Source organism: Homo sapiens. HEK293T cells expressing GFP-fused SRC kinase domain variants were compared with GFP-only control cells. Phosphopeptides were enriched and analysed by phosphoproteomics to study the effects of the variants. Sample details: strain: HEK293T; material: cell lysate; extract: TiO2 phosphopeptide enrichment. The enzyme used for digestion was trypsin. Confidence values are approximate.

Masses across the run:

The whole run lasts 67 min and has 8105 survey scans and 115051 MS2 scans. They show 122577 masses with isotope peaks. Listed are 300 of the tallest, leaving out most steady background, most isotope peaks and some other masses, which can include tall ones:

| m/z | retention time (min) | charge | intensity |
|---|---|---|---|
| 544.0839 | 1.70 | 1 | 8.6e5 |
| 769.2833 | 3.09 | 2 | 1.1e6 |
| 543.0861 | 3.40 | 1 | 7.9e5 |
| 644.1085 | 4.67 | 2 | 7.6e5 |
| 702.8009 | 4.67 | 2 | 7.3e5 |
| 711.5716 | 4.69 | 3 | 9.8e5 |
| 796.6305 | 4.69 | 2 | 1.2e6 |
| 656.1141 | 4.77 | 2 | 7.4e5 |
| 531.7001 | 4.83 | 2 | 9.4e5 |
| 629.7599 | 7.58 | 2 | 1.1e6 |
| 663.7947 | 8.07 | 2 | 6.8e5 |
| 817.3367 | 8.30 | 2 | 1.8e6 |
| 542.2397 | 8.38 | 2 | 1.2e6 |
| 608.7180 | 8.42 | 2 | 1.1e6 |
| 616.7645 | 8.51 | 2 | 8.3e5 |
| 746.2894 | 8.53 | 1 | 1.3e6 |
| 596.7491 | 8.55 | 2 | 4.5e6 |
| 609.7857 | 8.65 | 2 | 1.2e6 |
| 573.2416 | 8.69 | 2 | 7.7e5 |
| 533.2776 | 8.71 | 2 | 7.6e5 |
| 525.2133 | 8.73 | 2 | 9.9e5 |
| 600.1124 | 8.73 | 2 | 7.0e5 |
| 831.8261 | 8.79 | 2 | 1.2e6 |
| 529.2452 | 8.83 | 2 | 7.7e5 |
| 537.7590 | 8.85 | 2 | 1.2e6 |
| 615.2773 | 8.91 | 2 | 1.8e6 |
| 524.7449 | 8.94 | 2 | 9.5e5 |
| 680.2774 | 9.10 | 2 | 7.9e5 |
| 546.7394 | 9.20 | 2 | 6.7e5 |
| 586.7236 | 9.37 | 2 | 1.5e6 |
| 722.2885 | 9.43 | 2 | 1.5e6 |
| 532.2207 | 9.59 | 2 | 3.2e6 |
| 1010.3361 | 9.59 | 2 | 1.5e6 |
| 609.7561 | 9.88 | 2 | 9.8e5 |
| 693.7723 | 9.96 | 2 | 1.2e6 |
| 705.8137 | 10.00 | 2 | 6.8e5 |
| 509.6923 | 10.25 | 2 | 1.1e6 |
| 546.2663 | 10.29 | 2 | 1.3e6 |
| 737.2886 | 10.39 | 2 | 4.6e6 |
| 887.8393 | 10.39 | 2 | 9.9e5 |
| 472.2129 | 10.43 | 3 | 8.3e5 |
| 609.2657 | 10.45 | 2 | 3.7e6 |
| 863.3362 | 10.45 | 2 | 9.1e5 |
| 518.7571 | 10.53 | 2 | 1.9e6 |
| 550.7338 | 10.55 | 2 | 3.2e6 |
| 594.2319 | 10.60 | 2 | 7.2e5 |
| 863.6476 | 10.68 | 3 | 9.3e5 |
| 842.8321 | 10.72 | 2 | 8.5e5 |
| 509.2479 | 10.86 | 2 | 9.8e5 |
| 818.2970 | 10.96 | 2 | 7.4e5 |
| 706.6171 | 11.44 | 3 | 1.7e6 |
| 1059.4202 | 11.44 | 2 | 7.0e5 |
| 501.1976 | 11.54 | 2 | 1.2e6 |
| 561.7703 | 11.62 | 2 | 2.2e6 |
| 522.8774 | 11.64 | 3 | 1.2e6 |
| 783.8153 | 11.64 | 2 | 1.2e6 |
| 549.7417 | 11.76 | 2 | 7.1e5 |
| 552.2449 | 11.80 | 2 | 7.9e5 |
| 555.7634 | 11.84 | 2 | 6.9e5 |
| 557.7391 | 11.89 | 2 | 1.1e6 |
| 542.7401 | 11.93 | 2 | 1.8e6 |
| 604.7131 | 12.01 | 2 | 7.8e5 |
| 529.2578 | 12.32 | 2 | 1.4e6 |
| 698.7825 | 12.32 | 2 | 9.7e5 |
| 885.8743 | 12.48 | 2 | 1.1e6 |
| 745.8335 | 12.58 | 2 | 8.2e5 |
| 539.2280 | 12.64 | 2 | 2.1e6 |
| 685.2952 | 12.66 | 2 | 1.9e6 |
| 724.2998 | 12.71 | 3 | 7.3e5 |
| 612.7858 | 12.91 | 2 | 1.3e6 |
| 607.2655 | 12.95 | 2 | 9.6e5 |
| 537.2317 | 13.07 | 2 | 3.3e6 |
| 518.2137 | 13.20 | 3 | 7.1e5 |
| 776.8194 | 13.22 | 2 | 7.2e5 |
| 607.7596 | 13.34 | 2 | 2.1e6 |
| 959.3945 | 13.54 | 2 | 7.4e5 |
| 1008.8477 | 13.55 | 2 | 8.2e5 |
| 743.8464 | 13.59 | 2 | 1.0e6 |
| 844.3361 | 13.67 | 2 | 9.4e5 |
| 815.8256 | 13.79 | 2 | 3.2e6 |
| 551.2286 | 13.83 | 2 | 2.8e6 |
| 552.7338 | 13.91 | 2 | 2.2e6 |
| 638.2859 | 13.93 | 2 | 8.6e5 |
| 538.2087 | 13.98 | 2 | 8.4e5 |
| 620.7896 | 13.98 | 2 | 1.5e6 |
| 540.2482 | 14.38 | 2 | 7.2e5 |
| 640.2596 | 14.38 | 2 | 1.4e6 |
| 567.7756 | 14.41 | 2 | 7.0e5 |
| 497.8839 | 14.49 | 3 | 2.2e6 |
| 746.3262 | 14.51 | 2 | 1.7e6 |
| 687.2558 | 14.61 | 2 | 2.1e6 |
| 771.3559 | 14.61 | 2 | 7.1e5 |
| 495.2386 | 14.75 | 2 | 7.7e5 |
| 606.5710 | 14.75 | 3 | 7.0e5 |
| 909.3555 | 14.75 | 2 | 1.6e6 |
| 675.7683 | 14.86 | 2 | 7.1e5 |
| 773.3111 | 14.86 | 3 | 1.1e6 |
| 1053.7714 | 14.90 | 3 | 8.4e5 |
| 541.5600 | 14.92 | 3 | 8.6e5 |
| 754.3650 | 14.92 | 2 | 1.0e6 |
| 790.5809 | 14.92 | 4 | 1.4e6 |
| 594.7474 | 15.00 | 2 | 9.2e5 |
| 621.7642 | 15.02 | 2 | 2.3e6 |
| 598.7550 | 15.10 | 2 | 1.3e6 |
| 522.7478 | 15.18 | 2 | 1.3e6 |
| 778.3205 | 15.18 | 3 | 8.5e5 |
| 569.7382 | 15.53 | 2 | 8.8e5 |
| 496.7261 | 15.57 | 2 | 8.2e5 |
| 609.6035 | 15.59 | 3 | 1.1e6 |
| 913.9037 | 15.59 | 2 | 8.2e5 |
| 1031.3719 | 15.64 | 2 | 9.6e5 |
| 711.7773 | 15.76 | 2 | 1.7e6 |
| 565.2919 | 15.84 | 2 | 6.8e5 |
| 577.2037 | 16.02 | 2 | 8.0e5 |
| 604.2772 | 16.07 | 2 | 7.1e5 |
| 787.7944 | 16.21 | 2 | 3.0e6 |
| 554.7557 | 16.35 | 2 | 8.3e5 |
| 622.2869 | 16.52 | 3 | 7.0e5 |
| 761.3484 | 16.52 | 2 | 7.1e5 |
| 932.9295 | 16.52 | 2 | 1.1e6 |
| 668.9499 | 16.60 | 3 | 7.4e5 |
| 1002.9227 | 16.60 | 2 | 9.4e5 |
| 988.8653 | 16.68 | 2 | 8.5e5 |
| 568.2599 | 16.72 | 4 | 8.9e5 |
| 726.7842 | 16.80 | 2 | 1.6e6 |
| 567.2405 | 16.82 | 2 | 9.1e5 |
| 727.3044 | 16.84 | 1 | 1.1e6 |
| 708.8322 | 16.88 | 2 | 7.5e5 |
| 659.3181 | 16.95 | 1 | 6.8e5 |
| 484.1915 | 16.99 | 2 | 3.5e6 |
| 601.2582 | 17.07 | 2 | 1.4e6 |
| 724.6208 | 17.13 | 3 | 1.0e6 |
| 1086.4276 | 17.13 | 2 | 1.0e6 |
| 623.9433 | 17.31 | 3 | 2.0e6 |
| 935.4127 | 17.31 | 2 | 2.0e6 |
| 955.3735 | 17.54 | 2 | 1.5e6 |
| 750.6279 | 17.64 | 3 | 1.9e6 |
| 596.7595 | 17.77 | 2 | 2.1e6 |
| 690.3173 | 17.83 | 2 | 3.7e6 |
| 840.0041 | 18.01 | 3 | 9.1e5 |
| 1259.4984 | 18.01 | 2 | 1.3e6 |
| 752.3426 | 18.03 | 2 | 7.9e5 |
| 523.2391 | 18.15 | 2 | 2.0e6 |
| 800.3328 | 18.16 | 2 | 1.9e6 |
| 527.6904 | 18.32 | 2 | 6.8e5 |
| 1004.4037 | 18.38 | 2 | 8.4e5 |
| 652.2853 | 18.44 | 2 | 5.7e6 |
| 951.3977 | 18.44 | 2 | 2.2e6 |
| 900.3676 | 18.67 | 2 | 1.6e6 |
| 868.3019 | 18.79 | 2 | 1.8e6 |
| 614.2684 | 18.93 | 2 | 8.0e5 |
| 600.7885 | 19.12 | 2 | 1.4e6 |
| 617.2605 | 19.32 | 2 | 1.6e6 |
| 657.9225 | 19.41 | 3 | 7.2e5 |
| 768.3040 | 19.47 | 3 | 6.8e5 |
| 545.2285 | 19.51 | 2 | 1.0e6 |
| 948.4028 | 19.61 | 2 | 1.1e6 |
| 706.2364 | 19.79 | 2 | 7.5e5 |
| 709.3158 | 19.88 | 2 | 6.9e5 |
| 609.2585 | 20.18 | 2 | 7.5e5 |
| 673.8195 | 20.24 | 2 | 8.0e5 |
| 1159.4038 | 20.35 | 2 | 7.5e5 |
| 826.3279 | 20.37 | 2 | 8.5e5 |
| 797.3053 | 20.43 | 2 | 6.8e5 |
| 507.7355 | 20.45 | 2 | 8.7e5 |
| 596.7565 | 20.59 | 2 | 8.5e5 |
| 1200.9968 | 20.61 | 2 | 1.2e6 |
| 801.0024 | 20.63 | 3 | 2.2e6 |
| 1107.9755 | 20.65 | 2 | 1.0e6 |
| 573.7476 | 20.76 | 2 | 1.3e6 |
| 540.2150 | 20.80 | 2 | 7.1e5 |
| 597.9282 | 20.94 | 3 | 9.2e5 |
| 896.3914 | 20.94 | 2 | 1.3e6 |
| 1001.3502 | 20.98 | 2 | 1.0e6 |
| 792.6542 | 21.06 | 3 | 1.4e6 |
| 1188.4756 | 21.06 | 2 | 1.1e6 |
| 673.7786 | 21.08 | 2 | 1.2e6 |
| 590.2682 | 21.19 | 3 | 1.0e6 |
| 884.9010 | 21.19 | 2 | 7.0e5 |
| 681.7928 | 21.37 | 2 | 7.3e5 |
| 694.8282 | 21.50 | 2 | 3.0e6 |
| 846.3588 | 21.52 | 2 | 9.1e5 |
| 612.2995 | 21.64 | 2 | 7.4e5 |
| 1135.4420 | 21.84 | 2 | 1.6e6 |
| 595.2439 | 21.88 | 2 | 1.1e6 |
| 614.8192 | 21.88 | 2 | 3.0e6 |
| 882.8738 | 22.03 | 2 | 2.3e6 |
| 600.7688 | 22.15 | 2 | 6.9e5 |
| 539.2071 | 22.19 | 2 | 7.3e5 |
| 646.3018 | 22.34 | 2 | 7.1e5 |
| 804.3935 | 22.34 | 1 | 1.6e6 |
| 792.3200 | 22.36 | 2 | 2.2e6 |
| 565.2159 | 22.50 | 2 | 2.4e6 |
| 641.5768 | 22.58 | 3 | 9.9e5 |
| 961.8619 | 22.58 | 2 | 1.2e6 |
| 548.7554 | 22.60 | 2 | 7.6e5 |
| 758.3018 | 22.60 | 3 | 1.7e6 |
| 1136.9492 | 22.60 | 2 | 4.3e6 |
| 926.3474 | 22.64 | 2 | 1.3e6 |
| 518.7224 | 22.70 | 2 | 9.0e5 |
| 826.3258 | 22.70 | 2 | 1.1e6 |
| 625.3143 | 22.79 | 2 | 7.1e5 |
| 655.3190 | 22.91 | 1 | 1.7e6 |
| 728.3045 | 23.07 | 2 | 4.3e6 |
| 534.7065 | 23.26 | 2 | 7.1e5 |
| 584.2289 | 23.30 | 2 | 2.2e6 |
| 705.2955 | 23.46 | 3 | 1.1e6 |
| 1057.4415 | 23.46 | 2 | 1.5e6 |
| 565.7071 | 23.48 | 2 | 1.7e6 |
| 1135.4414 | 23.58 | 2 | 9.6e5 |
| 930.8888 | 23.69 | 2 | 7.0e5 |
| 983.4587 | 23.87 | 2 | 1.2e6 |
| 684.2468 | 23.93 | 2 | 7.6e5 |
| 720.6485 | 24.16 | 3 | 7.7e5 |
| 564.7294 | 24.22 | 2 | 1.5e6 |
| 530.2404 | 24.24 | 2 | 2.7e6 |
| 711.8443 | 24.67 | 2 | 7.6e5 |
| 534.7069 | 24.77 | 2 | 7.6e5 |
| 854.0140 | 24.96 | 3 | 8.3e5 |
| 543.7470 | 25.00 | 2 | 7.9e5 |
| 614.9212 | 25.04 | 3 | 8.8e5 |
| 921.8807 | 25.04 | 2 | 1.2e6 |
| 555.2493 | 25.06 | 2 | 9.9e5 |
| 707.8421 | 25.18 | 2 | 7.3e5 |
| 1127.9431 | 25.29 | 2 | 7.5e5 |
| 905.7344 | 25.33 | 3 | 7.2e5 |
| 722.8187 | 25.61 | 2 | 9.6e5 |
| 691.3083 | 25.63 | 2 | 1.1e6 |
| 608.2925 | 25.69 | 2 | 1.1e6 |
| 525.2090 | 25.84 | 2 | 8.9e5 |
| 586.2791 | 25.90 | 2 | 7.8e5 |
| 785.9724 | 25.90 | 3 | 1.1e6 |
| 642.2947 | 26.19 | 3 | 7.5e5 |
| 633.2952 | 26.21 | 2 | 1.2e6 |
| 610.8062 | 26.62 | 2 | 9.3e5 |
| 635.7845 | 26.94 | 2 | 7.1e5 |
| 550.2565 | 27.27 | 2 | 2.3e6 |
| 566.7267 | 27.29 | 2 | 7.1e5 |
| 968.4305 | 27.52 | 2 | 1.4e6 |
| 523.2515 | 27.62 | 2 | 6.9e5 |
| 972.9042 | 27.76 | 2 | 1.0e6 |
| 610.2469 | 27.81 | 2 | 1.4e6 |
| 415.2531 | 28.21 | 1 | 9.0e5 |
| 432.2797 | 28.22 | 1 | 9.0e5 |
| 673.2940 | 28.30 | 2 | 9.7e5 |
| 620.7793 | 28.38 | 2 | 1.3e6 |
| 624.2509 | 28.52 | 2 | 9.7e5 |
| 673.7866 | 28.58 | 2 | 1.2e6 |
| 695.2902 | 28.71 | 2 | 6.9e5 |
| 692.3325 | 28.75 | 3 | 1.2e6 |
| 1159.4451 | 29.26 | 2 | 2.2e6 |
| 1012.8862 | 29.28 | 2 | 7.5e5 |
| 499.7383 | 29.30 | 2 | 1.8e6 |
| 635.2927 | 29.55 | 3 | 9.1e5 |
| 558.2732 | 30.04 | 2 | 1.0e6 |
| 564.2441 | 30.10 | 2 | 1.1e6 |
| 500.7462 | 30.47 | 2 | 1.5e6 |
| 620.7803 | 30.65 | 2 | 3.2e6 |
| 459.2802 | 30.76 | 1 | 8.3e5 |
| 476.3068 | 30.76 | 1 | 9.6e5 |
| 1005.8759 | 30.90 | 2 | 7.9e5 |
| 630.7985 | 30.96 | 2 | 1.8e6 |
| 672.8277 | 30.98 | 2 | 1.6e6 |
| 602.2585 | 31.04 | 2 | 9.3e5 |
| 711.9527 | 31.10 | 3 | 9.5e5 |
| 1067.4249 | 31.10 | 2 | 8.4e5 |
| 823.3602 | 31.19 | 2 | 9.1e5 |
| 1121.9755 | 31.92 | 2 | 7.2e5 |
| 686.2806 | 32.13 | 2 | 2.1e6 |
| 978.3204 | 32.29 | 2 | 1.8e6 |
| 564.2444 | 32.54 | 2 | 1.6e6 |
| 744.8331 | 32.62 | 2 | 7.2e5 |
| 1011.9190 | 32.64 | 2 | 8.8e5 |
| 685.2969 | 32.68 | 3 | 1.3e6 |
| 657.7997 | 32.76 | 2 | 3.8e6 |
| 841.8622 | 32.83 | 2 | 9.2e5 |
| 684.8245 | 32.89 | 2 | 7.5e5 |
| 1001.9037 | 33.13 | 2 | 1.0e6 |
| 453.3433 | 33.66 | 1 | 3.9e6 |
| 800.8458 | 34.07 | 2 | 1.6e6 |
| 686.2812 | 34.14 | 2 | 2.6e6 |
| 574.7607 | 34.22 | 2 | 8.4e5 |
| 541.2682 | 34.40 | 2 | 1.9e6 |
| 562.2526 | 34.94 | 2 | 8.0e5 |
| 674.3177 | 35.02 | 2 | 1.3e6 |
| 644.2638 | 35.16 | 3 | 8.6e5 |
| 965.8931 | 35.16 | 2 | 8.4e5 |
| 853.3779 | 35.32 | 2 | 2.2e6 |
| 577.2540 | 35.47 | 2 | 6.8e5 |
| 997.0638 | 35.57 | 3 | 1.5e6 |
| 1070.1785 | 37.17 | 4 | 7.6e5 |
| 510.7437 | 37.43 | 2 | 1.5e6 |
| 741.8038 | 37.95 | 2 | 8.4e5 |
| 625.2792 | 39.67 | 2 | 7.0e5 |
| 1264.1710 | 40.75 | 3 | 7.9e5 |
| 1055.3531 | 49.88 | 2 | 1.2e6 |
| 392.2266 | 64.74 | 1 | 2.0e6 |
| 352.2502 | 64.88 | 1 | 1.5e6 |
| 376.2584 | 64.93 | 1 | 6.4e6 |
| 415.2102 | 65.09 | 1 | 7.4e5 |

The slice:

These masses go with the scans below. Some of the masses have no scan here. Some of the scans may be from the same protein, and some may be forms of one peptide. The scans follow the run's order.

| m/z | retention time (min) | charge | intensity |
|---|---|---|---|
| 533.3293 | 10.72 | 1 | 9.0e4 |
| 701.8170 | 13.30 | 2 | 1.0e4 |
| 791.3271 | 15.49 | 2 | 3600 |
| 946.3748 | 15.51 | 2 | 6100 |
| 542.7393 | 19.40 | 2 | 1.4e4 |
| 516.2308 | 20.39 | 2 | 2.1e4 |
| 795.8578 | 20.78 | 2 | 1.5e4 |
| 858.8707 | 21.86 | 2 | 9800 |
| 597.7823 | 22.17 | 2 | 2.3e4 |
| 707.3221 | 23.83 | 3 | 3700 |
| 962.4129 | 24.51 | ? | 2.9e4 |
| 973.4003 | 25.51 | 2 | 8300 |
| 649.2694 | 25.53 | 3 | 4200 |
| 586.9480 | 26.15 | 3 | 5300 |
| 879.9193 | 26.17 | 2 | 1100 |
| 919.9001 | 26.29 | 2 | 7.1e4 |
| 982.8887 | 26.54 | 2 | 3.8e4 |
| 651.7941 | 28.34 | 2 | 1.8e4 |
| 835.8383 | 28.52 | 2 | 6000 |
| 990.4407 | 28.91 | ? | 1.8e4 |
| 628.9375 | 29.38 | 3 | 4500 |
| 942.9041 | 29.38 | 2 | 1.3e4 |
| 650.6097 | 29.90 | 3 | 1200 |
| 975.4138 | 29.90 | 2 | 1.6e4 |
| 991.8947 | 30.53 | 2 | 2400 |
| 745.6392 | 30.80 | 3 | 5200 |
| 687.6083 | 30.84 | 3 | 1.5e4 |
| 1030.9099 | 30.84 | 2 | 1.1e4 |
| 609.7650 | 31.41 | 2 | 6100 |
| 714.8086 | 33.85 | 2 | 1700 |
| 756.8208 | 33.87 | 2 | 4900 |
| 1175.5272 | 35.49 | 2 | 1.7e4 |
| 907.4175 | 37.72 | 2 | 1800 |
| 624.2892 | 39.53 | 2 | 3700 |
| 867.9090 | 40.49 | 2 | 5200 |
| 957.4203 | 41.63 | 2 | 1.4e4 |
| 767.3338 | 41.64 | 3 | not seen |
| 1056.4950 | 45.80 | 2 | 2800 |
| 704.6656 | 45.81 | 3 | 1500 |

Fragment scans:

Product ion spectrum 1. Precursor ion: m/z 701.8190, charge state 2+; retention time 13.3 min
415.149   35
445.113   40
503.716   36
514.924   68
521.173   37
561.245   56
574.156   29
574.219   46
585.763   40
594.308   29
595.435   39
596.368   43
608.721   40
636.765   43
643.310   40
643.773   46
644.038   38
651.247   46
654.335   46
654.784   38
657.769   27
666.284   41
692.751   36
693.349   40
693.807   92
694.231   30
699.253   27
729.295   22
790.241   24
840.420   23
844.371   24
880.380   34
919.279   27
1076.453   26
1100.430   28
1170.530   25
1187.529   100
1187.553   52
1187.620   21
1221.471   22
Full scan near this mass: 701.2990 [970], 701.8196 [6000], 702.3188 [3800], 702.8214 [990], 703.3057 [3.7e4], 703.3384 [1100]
Annotated peaks:
1187.53,y9
596.37,y5-NH3
585.76,y9-NH3 2+
415.15,b4-NH3
1170.53,y9-NH3
790.24,b6
Top candidate: SQESDY[Phospho]QPIKK (0.50); or SQES[Phospho]DYQPIKK (0.10)
The doubt is over which residue is modified.
From: Intraflagellar transport protein 74 homolog (IFT74, Q96LB3), if the peptide is right

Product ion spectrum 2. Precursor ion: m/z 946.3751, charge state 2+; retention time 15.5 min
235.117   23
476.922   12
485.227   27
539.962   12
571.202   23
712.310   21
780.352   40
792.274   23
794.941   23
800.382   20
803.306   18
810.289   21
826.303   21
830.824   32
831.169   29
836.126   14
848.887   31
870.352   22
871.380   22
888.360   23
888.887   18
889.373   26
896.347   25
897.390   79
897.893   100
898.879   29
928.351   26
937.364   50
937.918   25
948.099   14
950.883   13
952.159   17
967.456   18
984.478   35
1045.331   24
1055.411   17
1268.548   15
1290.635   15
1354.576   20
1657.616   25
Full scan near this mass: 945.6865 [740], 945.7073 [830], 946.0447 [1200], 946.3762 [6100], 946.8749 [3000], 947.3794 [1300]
Annotated peaks:
897.89,parent-H3PO4 2+ isotope
897.39,parent-H3PO4 2+
937.36,parent-H2O 2+
984.48,y10
1657.62,y15
235.12,b2
810.29,b7-H3PO4
800.38,y8
967.46,y10-NH3
Top candidate: HPSHS[Phospho]TT[Phospho]PSGPGDEVAR (0.20); or HPS[Phospho]HSTT[Phospho]PSGPGDEVAR (0.15); or HPSHS[Phospho]T[Phospho]TPSGPGDEVAR (0.05); or HPS[Phospho]HS[Phospho]TTPSGPGDEVAR (0.05)
The doubt is over which residue is modified.
From: Arfaptin-2 (ARFIP2, P53365), if the peptide is right

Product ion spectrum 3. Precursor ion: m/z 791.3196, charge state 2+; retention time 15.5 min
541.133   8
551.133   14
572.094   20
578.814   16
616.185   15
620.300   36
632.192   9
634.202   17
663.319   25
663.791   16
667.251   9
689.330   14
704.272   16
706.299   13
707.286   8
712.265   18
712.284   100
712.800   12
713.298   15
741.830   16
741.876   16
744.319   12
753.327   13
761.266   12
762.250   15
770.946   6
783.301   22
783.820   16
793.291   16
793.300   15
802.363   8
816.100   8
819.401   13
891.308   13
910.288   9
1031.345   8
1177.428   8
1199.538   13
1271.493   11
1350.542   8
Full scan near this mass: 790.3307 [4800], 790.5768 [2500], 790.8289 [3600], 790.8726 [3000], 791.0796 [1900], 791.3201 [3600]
Annotated peaks:
620.30,y5
634.20,b5
616.19,b5-H2O
891.31,b7
819.40,y7
1177.43,b10
802.36,y7-NH3
1031.35,b9-H2O
Top candidate: MTASY[Phospho]EQASQETR (0.85)
From: Retroelement silencing factor 1 (RESF1, Q9HCM1)

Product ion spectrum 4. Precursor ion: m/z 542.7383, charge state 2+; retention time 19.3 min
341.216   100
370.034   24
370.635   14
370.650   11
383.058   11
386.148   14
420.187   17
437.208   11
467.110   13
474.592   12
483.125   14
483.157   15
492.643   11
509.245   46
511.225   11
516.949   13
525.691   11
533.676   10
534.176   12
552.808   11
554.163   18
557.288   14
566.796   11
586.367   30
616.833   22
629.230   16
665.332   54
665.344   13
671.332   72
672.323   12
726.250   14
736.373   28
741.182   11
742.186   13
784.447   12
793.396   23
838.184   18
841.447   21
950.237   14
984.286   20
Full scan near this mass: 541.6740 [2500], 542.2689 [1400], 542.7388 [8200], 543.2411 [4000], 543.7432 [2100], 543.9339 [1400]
Annotated peaks:
341.22,y3
671.33,y6
841.45,y8
629.23,b5
726.25,b6-H2O
557.29,y5
386.15,a3
Top candidate: Y[Phospho]GINTDPPK (0.99)
From: Splicing factor 3B subunit 6 (SF3B6, Q9Y3B4)

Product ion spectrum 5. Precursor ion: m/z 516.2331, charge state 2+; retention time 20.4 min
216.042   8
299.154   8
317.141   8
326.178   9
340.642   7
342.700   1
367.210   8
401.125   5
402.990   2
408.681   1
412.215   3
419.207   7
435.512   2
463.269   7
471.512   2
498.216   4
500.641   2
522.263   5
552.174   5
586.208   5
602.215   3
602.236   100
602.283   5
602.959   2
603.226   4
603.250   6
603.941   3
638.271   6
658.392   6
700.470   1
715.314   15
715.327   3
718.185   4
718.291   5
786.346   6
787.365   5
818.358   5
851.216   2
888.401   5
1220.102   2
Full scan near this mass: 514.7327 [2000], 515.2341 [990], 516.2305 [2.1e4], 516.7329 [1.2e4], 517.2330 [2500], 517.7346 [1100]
Annotated peaks:
602.24,y4
715.31,y5
317.14,b4
216.04,Imm-Y(ph)
786.35,y6
401.13,y2-NH3
412.22,b5-H2O
Top candidate: SGTALPSY[Phospho]R (0.90)
From: Nucleosome-remodeling factor subunit BPTF (BPTF, Q12830)

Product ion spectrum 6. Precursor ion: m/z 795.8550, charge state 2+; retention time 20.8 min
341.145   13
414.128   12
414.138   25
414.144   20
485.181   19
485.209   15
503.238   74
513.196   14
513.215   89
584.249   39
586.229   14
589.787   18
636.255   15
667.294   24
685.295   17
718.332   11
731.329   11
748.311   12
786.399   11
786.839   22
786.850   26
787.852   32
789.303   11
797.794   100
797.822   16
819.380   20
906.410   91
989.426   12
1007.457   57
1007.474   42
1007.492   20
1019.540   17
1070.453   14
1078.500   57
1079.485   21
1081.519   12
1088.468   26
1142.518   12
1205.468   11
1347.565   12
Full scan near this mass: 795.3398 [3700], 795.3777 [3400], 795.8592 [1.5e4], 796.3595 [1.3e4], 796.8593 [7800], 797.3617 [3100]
Annotated peaks:
906.41,y8
513.22,b4
503.24,y4
1078.50,y10
1007.46,y9
584.25,b5
786.85,parent-H2O 2+
1088.47,b10
667.29,b6-H2O
414.14,b3
819.38,y7
485.18,internal Y[Phospho]AVA
685.30,b6
1070.45,b10-H2O
718.33,y6
Top candidate: VY[Phospho]AVATSTNTPC[Carbamidomethyl]AR (0.99)
From: Cleavage and polyadenylation specificity factor subunit 1 (CPSF1, Q10570)

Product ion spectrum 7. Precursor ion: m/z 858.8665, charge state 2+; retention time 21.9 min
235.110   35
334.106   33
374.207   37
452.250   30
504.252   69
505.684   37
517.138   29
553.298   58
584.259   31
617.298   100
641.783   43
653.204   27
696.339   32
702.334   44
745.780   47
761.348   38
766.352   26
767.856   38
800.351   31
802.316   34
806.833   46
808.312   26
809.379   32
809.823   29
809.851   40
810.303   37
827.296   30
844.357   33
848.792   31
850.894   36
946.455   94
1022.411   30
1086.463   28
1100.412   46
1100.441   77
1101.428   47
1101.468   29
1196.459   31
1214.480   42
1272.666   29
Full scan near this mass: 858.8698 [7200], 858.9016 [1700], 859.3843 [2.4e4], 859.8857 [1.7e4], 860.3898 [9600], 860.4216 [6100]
Annotated peaks:
617.30,b5
1100.44,y9
553.30,b5-CH4SO
745.78,y12 2+
1214.48,y10
374.21,b3
802.32,y13 2+
696.34,b6-H2O
1196.46,y10-H2O
Top candidate: LLM[Oxidation]ENPY[Phospho]EGPDSQK (0.85)
From: Sister chromatid cohesion protein DCC1 (DSCC1, Q9BVC3)

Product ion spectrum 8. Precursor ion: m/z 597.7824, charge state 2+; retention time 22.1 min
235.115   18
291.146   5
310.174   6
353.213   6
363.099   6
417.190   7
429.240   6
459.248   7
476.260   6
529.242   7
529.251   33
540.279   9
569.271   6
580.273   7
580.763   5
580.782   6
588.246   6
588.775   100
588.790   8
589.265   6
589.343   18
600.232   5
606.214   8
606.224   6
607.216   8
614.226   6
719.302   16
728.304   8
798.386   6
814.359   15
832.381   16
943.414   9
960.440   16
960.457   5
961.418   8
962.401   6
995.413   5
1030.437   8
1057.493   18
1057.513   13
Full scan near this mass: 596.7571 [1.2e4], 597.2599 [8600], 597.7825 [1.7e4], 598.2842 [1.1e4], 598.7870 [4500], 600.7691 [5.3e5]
Annotated peaks:
588.78,parent-H2O 2+
529.25,y8 2+
1057.49,y8
589.34,b5
235.12,b2
832.38,b6
960.44,y7
719.30,y5
814.36,b6-H2O
943.41,b7-H2O
1030.44,b8-H2O
961.42,b7
606.21,y4
589.27,parent-NH3 2+
476.26,b4
Top candidate: HPQLLY[Phospho]ESK (0.99)
From: Casein kinase I isoform alpha (CSNK1A1, P48729) (or a close relative)

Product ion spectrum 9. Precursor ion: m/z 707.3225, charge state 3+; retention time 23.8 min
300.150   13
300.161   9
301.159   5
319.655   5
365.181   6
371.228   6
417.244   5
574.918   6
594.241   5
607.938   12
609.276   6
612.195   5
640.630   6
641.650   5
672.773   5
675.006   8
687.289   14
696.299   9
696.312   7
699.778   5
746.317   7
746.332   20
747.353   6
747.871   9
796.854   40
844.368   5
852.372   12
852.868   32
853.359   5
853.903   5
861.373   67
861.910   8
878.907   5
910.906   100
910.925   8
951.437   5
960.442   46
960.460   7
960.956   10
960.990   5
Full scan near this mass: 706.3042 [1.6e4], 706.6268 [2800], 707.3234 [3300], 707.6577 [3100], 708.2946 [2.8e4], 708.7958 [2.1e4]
Annotated peaks:
910.91,y14 2+
861.37,y13 2+
960.44,y15 2+
796.85,y12 2+
852.87,y13-NH3 2+
746.33,y11 2+
687.29,y10-NH3 2+
300.15,b3
852.37,y13-H2O 2+
640.63,y15 3+
951.44,y15-H2O 2+
Top candidate: AEVVETTQVY[Phospho]TEEETRR (0.80); or AEVVETTQVYTEEET[Phospho]RR (0.05)
The doubt is over which residue is modified.
From: Plectin (PLEC, Q15149)

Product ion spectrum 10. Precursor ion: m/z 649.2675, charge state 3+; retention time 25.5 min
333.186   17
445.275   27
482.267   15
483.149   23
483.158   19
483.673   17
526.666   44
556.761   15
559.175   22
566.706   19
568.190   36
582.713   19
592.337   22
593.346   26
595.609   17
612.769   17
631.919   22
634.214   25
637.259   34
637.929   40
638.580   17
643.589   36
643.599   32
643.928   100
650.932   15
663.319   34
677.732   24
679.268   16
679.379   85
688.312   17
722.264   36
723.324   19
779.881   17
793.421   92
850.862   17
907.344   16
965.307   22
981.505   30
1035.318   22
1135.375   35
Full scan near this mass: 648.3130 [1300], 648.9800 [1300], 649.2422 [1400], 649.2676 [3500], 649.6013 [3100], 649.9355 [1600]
Annotated peaks:
793.42,y7
679.38,y6
526.67,b7 2+
643.59,parent-NH3 3+
722.26,b5
568.19,b8-H2O 2+
1135.38,b8-H2O
981.51,y9
445.28,y4
634.21,b9 2+
677.73,b10 2+
483.15,b6 2+
592.34,y5
965.31,b6
1035.32,b7-NH3
612.77,y10 2+
Top candidate: VY[Phospho]HNQY[Phospho]STNSFALNK (0.99)
From: Nucleosome-remodeling factor subunit BPTF (BPTF, Q12830)

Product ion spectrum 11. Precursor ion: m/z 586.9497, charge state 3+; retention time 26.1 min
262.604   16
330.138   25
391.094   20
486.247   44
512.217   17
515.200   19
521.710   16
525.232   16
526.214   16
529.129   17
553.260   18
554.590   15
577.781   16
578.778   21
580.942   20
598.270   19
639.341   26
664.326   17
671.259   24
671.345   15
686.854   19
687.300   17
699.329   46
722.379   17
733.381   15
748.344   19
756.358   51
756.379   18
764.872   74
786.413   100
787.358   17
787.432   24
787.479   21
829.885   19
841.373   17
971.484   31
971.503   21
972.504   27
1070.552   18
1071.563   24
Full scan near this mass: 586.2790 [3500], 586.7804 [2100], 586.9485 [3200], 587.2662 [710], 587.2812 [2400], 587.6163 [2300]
Annotated peaks:
786.41,y6
764.87,y13 2+
756.36,y13-NH3 2+
486.25,y8 2+
330.14,internal SNQ
671.26,b6-H2O
971.50,y8
580.94,parent-H2O 3+
553.26,y14 3+
1070.55,y9
841.37,b8-H2O
664.33,y11 2+
671.35,y5-H2O
Top candidate: TESNQEVANPEHYIK (0.90)
From: Eukaryotic translation initiation factor 4E (EIF4E, P06730)

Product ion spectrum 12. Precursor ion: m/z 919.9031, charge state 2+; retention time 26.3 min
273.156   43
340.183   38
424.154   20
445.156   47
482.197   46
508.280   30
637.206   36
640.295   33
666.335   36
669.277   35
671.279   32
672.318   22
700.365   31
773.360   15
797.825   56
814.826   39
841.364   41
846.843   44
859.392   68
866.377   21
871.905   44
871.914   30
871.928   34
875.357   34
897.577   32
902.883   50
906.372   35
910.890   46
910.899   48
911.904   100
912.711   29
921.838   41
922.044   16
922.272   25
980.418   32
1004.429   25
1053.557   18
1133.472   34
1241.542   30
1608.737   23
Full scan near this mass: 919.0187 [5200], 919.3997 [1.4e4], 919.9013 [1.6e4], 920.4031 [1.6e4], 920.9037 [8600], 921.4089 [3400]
Annotated peaks:
859.39,b8
910.90,parent-H2O 2+
482.20,y7-NH3 2+
846.84,b14 2+
841.36,b8-H2O
640.30,y4
671.28,b6-H2O
980.42,y7
1608.74,y13
866.38,y6
Top candidate: TESNQEVANPEHY[Phospho]IK (0.90)
From: Eukaryotic translation initiation factor 4E (EIF4E, P06730)

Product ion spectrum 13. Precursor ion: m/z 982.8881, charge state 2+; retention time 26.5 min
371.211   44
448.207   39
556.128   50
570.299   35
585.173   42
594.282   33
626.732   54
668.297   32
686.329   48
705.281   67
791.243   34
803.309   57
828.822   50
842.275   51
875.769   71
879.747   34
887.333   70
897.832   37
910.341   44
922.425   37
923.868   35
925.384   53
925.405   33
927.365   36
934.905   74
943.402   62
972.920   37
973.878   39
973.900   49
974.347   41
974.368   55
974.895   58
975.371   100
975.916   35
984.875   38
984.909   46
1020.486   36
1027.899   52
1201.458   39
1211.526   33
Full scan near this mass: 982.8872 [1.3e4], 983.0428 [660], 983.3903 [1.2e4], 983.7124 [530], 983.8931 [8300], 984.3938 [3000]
Annotated peaks:
974.37,parent-NH3 2+
925.38,y13 2+
371.21,b3
973.88,parent-H2O 2+
668.30,y5
Top candidate: DRVPT[Phospho]Y[Phospho]QYNMNFEK (0.30); or DRVPTY[Phospho]QY[Phospho]NMNFEK (0.15); or DRVPT[Phospho]YQY[Phospho]NMNFEK (0.15)
The doubt is over which residue is modified.
From: Caspase-7 (CASP7, P55210), if the peptide is right

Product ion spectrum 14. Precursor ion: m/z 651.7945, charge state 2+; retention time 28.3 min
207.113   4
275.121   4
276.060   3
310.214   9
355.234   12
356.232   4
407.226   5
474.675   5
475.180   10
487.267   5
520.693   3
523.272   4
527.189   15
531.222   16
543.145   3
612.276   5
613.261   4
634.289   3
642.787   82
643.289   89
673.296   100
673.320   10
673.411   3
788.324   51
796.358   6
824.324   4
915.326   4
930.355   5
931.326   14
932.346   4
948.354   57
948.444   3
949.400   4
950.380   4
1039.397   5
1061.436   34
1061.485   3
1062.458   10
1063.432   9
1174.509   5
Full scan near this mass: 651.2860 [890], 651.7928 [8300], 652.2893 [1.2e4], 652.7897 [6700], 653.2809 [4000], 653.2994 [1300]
Annotated peaks:
673.30,y5
643.29,parent-H2O 2+ isotope
642.79,parent-H2O 2+
948.35,y7
788.32,y6
1061.44,y8
531.22,y8 2+
527.19,internal PSY[Phospho]V
931.33,y7-NH3
355.23,b3
796.36,b7-H2O
612.28,b5-H2O
474.68,y7 2+
1039.40,b8-H2O
1174.51,y9
613.26,b5-NH3
543.15,internal DPSY[Phospho]
Top candidate: QLIC[Carbamidomethyl]DPSY[Phospho]VK (0.99)
From: Rab GDP dissociation inhibitor beta (GDI2, P50395)

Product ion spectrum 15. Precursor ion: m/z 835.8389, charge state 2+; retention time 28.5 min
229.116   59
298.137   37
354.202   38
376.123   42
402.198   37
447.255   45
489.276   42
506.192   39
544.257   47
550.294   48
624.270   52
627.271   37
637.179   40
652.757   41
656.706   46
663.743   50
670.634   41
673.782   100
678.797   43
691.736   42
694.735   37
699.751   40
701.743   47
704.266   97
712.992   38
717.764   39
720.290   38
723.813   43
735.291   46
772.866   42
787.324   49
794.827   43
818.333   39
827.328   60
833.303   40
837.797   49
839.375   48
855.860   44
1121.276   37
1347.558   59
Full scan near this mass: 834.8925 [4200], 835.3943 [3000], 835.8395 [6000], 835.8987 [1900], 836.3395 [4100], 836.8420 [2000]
Annotated peaks:
704.27,y5
827.33,parent-NH3 2+
229.12,b2
663.74,y10-NH3 2+
544.26,b5
833.30,y6
Top candidate: VEVDTFM[Oxidation]EAY[Phospho]DQK (0.90)
From: Ribosomal RNA-processing protein 7 homolog A (RRP7A, Q9Y3A4)

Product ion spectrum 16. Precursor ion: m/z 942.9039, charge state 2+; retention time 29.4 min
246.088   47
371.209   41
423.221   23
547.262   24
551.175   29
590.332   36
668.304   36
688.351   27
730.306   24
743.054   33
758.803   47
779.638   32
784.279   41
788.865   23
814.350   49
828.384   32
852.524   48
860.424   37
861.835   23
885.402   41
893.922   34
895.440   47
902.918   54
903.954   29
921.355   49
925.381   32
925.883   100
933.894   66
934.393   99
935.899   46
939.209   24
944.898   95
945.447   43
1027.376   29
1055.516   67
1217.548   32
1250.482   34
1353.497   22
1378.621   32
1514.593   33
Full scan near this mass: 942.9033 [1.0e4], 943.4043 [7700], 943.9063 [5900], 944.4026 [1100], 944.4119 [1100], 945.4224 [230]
Annotated peaks:
934.39,parent-NH3 2+
933.89,parent-H2O 2+
371.21,b3
885.40,y13 2+
860.42,b7
668.30,y5
893.92,parent-H3PO4 2+
1514.59,y11
423.22,y3
Top candidate: DRVPTYQY[Phospho]NMNFEK (0.85)
From: Caspase-7 (CASP7, P55210)

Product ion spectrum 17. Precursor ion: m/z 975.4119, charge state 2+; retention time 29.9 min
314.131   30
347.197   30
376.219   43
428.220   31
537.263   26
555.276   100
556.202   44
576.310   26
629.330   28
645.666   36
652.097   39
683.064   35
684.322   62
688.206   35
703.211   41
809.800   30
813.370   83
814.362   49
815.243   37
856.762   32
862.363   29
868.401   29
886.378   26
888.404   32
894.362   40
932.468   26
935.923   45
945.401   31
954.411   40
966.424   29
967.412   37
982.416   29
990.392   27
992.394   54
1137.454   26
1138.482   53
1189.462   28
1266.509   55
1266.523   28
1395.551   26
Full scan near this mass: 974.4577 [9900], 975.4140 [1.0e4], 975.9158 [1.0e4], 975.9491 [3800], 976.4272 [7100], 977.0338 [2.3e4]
Annotated peaks:
555.28,b5
813.37,b7
684.32,b6
1266.51,y10
376.22,y3
314.13,b3
966.42,parent-H2O 2+
990.39,y8
537.26,b5-H2O
1395.55,y11
1137.45,y9
Top candidate: SPELQEEFGY[Phospho]NAETQK (0.90)
From: Arfaptin-2 (ARFIP2, P53365)

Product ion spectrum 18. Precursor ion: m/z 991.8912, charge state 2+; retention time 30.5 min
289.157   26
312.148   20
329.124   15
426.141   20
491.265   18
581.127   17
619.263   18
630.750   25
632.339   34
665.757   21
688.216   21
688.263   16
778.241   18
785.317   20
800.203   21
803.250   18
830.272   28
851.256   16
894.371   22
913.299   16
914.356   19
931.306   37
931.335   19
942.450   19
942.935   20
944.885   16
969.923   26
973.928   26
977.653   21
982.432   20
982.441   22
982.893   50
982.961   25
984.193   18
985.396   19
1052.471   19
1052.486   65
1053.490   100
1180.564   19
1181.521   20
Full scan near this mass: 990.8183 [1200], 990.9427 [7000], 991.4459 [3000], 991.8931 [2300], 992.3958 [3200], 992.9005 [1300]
Annotated peaks:
1052.49,y8
982.89,parent-H2O 2+
931.31,b7
632.34,y5
289.16,y2
688.22,b5
1180.56,y9
803.25,b6
913.30,b7-H2O
Top candidate: TDDY[Phospho]LDQPC[Carbamidomethyl]YETINR (0.90)
From: Rab GDP dissociation inhibitor beta (GDI2, P50395)

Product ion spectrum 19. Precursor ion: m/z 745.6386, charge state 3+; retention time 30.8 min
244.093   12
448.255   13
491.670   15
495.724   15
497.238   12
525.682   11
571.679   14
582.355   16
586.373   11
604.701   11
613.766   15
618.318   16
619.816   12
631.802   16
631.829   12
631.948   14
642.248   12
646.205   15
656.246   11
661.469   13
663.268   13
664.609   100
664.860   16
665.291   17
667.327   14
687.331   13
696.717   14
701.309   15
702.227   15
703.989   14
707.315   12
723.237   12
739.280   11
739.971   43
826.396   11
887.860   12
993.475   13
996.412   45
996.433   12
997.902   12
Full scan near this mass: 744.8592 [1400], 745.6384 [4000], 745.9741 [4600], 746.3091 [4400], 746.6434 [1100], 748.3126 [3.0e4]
Annotated peaks:
664.61,y16 3+
996.41,y16 2+
739.97,parent-NH3 3+
582.36,y5
618.32,y10 2+
696.72,b11-NH3 2+
993.48,y8
448.26,y8-H3PO4 2+
497.24,y8 2+
244.09,b2
Top candidate: ENPY[Phospho]GEDDNKS[Phospho]PFPLQPK (0.60)
From: Integrator complex subunit 14 (INTS14, Q96SY0), if the peptide is right

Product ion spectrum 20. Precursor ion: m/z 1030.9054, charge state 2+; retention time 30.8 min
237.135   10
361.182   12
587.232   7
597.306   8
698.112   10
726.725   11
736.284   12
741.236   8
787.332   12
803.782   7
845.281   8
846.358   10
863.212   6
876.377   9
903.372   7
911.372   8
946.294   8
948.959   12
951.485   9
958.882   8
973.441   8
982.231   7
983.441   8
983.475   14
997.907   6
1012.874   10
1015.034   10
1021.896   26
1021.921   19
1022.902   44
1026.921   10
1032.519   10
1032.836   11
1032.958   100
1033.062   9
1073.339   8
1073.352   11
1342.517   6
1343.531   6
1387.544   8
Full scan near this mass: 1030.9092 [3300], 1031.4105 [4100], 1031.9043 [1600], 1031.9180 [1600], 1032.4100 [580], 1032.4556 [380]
Annotated peaks:
1021.90,parent-H2O 2+
736.28,y11 2+
1073.35,y7
587.23,y4
1343.53,y10 isotope
1342.52,y10
Top candidate: EELMSEGVIQY[Phospho]DDHC[Carbamidomethyl]R (0.90)
From: Nucleosome-remodeling factor subunit BPTF (BPTF, Q12830)

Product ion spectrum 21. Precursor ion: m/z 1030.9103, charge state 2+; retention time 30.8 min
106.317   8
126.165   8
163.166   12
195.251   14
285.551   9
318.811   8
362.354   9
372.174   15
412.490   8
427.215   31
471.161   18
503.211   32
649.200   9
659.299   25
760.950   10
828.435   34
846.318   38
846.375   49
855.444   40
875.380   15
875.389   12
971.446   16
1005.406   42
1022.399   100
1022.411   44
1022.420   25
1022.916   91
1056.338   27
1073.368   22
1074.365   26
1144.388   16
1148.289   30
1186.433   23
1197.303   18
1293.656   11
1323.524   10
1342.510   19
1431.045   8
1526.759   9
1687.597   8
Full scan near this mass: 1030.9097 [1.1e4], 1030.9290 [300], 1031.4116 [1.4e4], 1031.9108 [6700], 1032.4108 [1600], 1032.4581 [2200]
Annotated peaks:
1022.40,parent-NH3 2+
503.21,b4
1056.34,y7-NH3
1074.37,y7 isotope
1186.43,y8
1073.37,y7
1342.51,y10
372.17,b3
875.38,b8
Top candidate: EELMSEGVIQY[Phospho]DDHC[Carbamidomethyl]R (0.90)
From: Nucleosome-remodeling factor subunit BPTF (BPTF, Q12830)

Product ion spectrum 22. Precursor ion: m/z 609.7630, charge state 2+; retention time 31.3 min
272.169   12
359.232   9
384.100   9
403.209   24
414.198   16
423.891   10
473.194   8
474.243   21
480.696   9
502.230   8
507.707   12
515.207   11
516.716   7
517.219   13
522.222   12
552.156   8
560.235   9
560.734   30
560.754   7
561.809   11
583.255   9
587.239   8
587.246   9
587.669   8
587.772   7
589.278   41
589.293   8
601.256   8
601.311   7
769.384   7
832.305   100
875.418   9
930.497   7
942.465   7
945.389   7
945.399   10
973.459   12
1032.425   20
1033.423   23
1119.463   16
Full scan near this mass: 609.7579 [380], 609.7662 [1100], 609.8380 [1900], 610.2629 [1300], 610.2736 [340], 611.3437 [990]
Annotated peaks:
832.31,y6
589.28,y5
403.21,y3
1033.42,y8 isotope
474.24,y4
1032.43,y8
1119.46,y9
507.71,y8-H2O 2+
272.17,y2
560.24,y9 2+
601.26,parent-NH3 2+
473.19,y7 2+
945.39,y7
516.72,y8 2+
Top candidate: VSSLY[Phospho]DAMPR (0.99)
From: Plectin (PLEC, Q15149)

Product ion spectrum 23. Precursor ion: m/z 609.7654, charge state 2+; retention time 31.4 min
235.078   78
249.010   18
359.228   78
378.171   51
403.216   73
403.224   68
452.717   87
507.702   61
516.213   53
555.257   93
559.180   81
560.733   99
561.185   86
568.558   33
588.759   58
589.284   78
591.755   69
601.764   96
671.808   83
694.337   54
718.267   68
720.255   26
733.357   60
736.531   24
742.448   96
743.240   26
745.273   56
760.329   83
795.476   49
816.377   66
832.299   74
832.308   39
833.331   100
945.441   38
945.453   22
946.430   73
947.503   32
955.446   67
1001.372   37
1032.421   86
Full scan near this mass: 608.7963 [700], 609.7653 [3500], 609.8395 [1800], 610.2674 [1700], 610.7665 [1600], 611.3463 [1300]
The same precursor as scan 22 and at about the same time. The peaks in common include scan 22's y3, y5, y6 and y8.
Annotated peaks:
1032.42,y8
589.28,y5
403.22,y3
507.70,y8-H2O 2+
745.27,b6
832.31,y6
Top candidate: VSSLY[Phospho]DAMPR (0.99)
From: Plectin (PLEC, Q15149)

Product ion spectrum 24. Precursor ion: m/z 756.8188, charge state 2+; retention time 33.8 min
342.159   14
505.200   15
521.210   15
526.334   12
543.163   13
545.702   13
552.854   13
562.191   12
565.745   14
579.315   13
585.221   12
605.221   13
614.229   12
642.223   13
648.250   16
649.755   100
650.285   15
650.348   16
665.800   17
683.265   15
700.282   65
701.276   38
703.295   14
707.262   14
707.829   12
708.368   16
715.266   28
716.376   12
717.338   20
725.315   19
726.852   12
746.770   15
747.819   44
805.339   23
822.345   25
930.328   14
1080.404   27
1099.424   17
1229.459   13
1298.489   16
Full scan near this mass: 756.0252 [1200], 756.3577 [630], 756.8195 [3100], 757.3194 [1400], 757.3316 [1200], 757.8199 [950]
Annotated peaks:
649.76,y10 2+
700.28,y11 2+
747.82,parent-H2O 2+
1080.40,y8-H2O
822.35,y6
1298.49,y10
579.32,y5
614.23,y9 2+
707.83,parent-H3PO4 2+
Top candidate: ITAEEM[Oxidation]Y[Phospho]DIFGK (0.90)
From: Splicing factor 3B subunit 6 (SF3B6, Q9Y3B4)

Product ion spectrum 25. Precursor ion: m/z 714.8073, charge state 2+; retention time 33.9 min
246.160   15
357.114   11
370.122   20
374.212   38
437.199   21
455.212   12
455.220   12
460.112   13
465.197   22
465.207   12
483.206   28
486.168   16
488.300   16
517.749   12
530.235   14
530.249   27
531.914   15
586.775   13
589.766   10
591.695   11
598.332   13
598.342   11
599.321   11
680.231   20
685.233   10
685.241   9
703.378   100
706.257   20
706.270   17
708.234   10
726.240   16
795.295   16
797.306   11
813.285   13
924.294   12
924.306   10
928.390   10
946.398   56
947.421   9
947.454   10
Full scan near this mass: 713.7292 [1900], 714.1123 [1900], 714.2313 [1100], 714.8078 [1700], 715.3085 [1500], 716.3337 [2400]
Annotated peaks:
703.38,y6
946.40,y7
374.21,y3
483.21,b4
530.25,y8 2+
465.20,b4-H2O
370.12,b3
726.24,b5
486.17,internal ELY[Phospho]
246.16,y2
460.11,internal Y[Phospho]SE
598.33,y5-H2O
813.29,b6
455.21,a4
599.32,y5-NH3
708.23,b5-H2O
928.39,y7-H2O
924.31,b7-H2O
Top candidate: [Gln->pyro-Glu]-QEELY[Phospho]SELQAR (0.99)
From: Plectin (PLEC, Q15149)

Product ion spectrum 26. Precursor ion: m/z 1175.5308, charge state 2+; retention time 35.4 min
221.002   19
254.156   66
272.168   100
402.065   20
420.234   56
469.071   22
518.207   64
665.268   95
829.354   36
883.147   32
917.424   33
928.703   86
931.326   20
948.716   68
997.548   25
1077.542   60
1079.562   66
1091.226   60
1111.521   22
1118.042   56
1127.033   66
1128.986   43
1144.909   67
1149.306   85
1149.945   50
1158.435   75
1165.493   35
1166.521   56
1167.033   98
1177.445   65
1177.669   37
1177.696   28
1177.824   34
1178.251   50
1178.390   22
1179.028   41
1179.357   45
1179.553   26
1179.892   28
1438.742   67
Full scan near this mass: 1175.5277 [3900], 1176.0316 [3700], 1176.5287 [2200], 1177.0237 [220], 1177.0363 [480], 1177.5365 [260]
Annotated peaks:
272.17,y2
1167.03,parent-NH3 2+
254.16,b2
518.21,b4
420.23,b4-H3PO4
1166.52,parent-H2O 2+
829.35,b7
Top candidate: RPPS[Phospho]PDVIVLSDNEQPSS[Phospho]PR (0.55)
From: Transcriptional repressor p66-alpha (GATAD2A, Q86YP4), if the peptide is right

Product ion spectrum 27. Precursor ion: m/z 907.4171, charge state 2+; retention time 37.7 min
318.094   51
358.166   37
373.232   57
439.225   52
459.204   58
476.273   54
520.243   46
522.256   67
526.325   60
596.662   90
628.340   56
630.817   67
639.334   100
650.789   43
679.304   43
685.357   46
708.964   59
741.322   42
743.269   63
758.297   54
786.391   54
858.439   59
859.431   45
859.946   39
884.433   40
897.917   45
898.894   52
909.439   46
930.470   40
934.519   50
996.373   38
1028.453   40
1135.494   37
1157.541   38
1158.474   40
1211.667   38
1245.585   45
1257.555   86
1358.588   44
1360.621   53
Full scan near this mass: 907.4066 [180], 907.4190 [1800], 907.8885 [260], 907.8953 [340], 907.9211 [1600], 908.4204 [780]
Annotated peaks:
639.33,b6-H2O
858.44,parent-H3PO4 2+
786.39,b7
439.23,b4-H2O
898.89,parent-NH3 2+
679.30,y11 2+
741.32,y6
930.47,y8-H3PO4
1028.45,y8
358.17,b3
Top candidate: EEVVTVETWQEGS[Phospho]LK (0.90)
From: Glutathione S-transferase P (GSTP1, P09211)

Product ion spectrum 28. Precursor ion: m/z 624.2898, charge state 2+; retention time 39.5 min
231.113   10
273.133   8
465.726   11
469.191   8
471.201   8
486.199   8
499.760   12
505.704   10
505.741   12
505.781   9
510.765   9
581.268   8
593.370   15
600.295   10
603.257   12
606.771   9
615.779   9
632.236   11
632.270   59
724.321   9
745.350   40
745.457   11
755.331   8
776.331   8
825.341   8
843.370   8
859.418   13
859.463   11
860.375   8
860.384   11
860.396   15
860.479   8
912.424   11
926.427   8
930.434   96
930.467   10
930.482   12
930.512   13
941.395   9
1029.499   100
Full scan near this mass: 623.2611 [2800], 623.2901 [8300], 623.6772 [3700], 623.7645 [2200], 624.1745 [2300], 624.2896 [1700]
Annotated peaks:
1029.50,y8
930.43,y7
632.27,y4
745.35,y5
912.42,y7-H2O
465.73,y7 2+
615.78,parent-NH3 2+
486.20,b5-NH3
Top candidate: SMVANLLY[Phospho]EK (0.55)
From: Proteasome subunit beta type-3 (PSMB3, P49720), if the peptide is right

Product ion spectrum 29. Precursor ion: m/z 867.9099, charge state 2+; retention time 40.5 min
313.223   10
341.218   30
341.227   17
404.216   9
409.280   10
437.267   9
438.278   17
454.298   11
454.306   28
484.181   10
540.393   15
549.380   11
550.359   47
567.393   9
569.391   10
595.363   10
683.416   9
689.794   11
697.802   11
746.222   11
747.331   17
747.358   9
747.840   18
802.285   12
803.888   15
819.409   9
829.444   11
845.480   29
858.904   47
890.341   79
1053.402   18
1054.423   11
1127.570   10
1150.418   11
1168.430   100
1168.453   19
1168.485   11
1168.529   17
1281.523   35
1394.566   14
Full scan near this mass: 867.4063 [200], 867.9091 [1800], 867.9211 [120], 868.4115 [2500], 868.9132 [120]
Annotated peaks:
1168.43,y9
890.34,y7
550.36,b5-NH3
858.90,parent-H2O 2+
1281.52,y10
341.22,b3
845.48,b7
454.31,b4
1053.40,y8
747.33,y12 2+
803.89,y13 2+
549.38,b5-H2O
697.80,y11 2+
1150.42,y9-H2O
313.22,a3
1127.57,b10-H2O
437.27,b4-NH3
567.39,b5
Top candidate: QLVLIDYGDQY[Phospho]TAR (0.95)
From: Nucleoside diphosphate kinase homolog 7 (NME7, Q9Y5B8)

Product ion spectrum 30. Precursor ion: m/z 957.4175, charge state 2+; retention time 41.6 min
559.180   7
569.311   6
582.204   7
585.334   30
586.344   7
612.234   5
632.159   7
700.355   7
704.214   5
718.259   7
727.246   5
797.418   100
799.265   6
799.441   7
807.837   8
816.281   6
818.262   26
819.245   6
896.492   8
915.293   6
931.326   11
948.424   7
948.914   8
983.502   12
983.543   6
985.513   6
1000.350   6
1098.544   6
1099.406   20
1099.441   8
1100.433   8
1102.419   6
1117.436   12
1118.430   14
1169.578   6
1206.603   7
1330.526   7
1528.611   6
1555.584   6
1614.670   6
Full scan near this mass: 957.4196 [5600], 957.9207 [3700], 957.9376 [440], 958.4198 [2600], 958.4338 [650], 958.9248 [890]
Annotated peaks:
797.42,y7
585.33,y5
1099.41,b9-H2O
1118.43,b9 isotope
1117.44,b9
983.50,y9
931.33,b7
807.84,y14 2+
948.91,parent-NH3 2+
896.49,y8
559.18,internal ISDY[Phospho]
700.36,y6
948.42,parent-H2O 2+
1098.54,y10
1000.35,b8-H2O
1169.58,y11
1555.58,b13
1614.67,y14
816.28,b6
727.25,b5-H2O
Top candidate: WISDY[Phospho]ADSVPDPEALR (0.98)
From: Ribosomal RNA-processing protein 7 homolog A (RRP7A, Q9Y3A4)

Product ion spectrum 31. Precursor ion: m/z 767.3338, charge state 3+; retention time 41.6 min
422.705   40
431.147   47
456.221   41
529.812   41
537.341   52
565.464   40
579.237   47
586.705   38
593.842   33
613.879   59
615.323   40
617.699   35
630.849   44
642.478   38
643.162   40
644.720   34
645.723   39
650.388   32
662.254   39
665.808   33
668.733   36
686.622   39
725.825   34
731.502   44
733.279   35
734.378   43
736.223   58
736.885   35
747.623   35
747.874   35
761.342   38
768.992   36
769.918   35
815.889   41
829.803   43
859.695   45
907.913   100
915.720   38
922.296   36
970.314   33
Annotated peaks:
907.91,y15 2+
829.80,b12 2+
615.32,y11 2+
686.62,y16 3+
761.34,parent-H2O 3+
586.71,b8 2+
Top candidate: LEY[Phospho]DAY[Phospho]RTDLEELSLGPR (0.55)
From: Arfaptin-2 (ARFIP2, P53365), if the peptide is right

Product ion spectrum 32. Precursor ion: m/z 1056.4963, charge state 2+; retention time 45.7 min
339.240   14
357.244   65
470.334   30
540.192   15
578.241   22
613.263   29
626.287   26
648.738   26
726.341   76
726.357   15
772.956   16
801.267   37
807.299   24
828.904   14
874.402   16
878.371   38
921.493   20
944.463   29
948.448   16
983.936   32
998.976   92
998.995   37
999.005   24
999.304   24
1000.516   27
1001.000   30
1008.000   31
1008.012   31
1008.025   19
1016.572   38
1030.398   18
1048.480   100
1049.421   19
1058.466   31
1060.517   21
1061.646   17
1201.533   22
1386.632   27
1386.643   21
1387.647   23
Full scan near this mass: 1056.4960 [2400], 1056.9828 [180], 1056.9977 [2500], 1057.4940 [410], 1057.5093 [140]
Annotated peaks:
998.98,y17 2+
726.34,b6
357.24,y3
878.37,b15 2+
470.33,y4
613.26,b5
1387.65,y12 isotope
1386.64,y12
339.24,y3-H2O
Top candidate: DPEDRIPS[Phospho]PLGY[Phospho]AAIPIK (0.90)
From: Ribosomal RNA-processing protein 7 homolog A (RRP7A, Q9Y3A4)

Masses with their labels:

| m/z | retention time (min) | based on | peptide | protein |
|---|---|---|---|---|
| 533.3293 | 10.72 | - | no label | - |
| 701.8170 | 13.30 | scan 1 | SQESDY[Phospho]QPIKK (uncertain) | IFT74, if the peptide is right |
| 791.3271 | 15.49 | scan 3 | MTASY[Phospho]EQASQETR | RESF1 |
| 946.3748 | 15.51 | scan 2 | HPSHS[Phospho]TT[Phospho]PSGPGDEVAR (only a guess) | ARFIP2, if the peptide is right |
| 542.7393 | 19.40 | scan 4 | Y[Phospho]GINTDPPK | SF3B6 |
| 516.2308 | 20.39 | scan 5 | SGTALPSY[Phospho]R | BPTF |
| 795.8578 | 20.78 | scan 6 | VY[Phospho]AVATSTNTPC[Carbamidomethyl]AR | CPSF1 |
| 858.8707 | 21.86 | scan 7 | LLM[Oxidation]ENPY[Phospho]EGPDSQK | DSCC1 |
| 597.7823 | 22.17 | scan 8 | HPQLLY[Phospho]ESK | CSNK1A1 (or a close relative) |
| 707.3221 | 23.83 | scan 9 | AEVVETTQVY[Phospho]TEEETRR (site uncertain) | PLEC |
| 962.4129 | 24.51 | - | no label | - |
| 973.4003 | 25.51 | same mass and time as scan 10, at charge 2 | VY[Phospho]HNQY[Phospho]STNSFALNK | BPTF |
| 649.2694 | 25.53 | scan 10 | VY[Phospho]HNQY[Phospho]STNSFALNK | BPTF |
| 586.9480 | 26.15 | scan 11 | TESNQEVANPEHYIK | EIF4E |
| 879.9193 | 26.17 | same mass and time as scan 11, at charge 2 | TESNQEVANPEHYIK | EIF4E |
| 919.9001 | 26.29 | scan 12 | TESNQEVANPEHY[Phospho]IK | EIF4E |
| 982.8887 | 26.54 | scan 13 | DRVPT[Phospho]Y[Phospho]QYNMNFEK (only a guess) | CASP7, if the peptide is right |
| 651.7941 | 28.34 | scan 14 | QLIC[Carbamidomethyl]DPSY[Phospho]VK | GDI2 |
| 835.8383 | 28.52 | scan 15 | VEVDTFM[Oxidation]EAY[Phospho]DQK | RRP7A |
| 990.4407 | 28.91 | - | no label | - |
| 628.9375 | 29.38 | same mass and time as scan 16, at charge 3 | DRVPTYQY[Phospho]NMNFEK | CASP7 |
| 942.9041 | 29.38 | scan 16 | DRVPTYQY[Phospho]NMNFEK | CASP7 |
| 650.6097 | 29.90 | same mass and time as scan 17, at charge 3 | SPELQEEFGY[Phospho]NAETQK | ARFIP2 |
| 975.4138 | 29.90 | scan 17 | SPELQEEFGY[Phospho]NAETQK | ARFIP2 |
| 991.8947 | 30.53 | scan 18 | TDDY[Phospho]LDQPC[Carbamidomethyl]YETINR | GDI2 |
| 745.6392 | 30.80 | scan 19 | ENPY[Phospho]GEDDNKS[Phospho]PFPLQPK (uncertain) | INTS14, if the peptide is right |
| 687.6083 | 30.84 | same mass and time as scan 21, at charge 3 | EELMSEGVIQY[Phospho]DDHC[Carbamidomethyl]R | BPTF |
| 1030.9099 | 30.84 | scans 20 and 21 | EELMSEGVIQY[Phospho]DDHC[Carbamidomethyl]R | BPTF |
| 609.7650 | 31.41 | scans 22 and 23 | VSSLY[Phospho]DAMPR | PLEC |
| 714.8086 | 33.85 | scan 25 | [Gln->pyro-Glu]-QEELY[Phospho]SELQAR | PLEC |
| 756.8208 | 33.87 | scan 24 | ITAEEM[Oxidation]Y[Phospho]DIFGK | SF3B6 |
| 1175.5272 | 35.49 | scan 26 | RPPS[Phospho]PDVIVLSDNEQPSS[Phospho]PR (uncertain) | GATAD2A, if the peptide is right |
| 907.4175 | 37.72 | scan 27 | EEVVTVETWQEGS[Phospho]LK | GSTP1 |
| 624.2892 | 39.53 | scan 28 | SMVANLLY[Phospho]EK (uncertain) | PSMB3, if the peptide is right |
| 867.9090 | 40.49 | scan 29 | QLVLIDYGDQY[Phospho]TAR | NME7 |
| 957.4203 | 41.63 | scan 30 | WISDY[Phospho]ADSVPDPEALR | RRP7A |
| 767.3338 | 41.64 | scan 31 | LEY[Phospho]DAY[Phospho]RTDLEELSLGPR (uncertain) | ARFIP2, if the peptide is right |
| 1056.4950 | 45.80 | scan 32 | DPEDRIPS[Phospho]PLGY[Phospho]AAIPIK | RRP7A |
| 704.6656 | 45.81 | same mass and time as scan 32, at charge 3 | DPEDRIPS[Phospho]PLGY[Phospho]AAIPIK | RRP7A |

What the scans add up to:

- Scans 4 and 24: 2 peptides of Splicing factor 3B subunit 6 (SF3B6, Q9Y3B4). These scans cover residues 30-41 and 117-125 of its 125 residues.
- Scans 5, 10, 20 and 21: 3 peptides of Nucleosome-remodeling factor subunit BPTF (BPTF, Q12830). These scans cover residues 379-394, 850-864 and 1827-1835 of its 3046 residues.
- Scans 9, 22, 23 and 25: 3 peptides of Plectin (PLEC, Q15149). These scans cover residues 392-401, 3358-3368 and 3686-3702 of its 4684 residues.
- Scans 14 and 18: 2 peptides of Rab GDP dissociation inhibitor beta (GDI2, P50395). These scans cover residues 194-208 and 279-288 of its 445 residues.
- Scans 15, 30 and 32: 3 peptides of Ribosomal RNA-processing protein 7 homolog A (RRP7A, Q9Y3A4). These scans cover residues 12-29 and 155-183 of its 280 residues.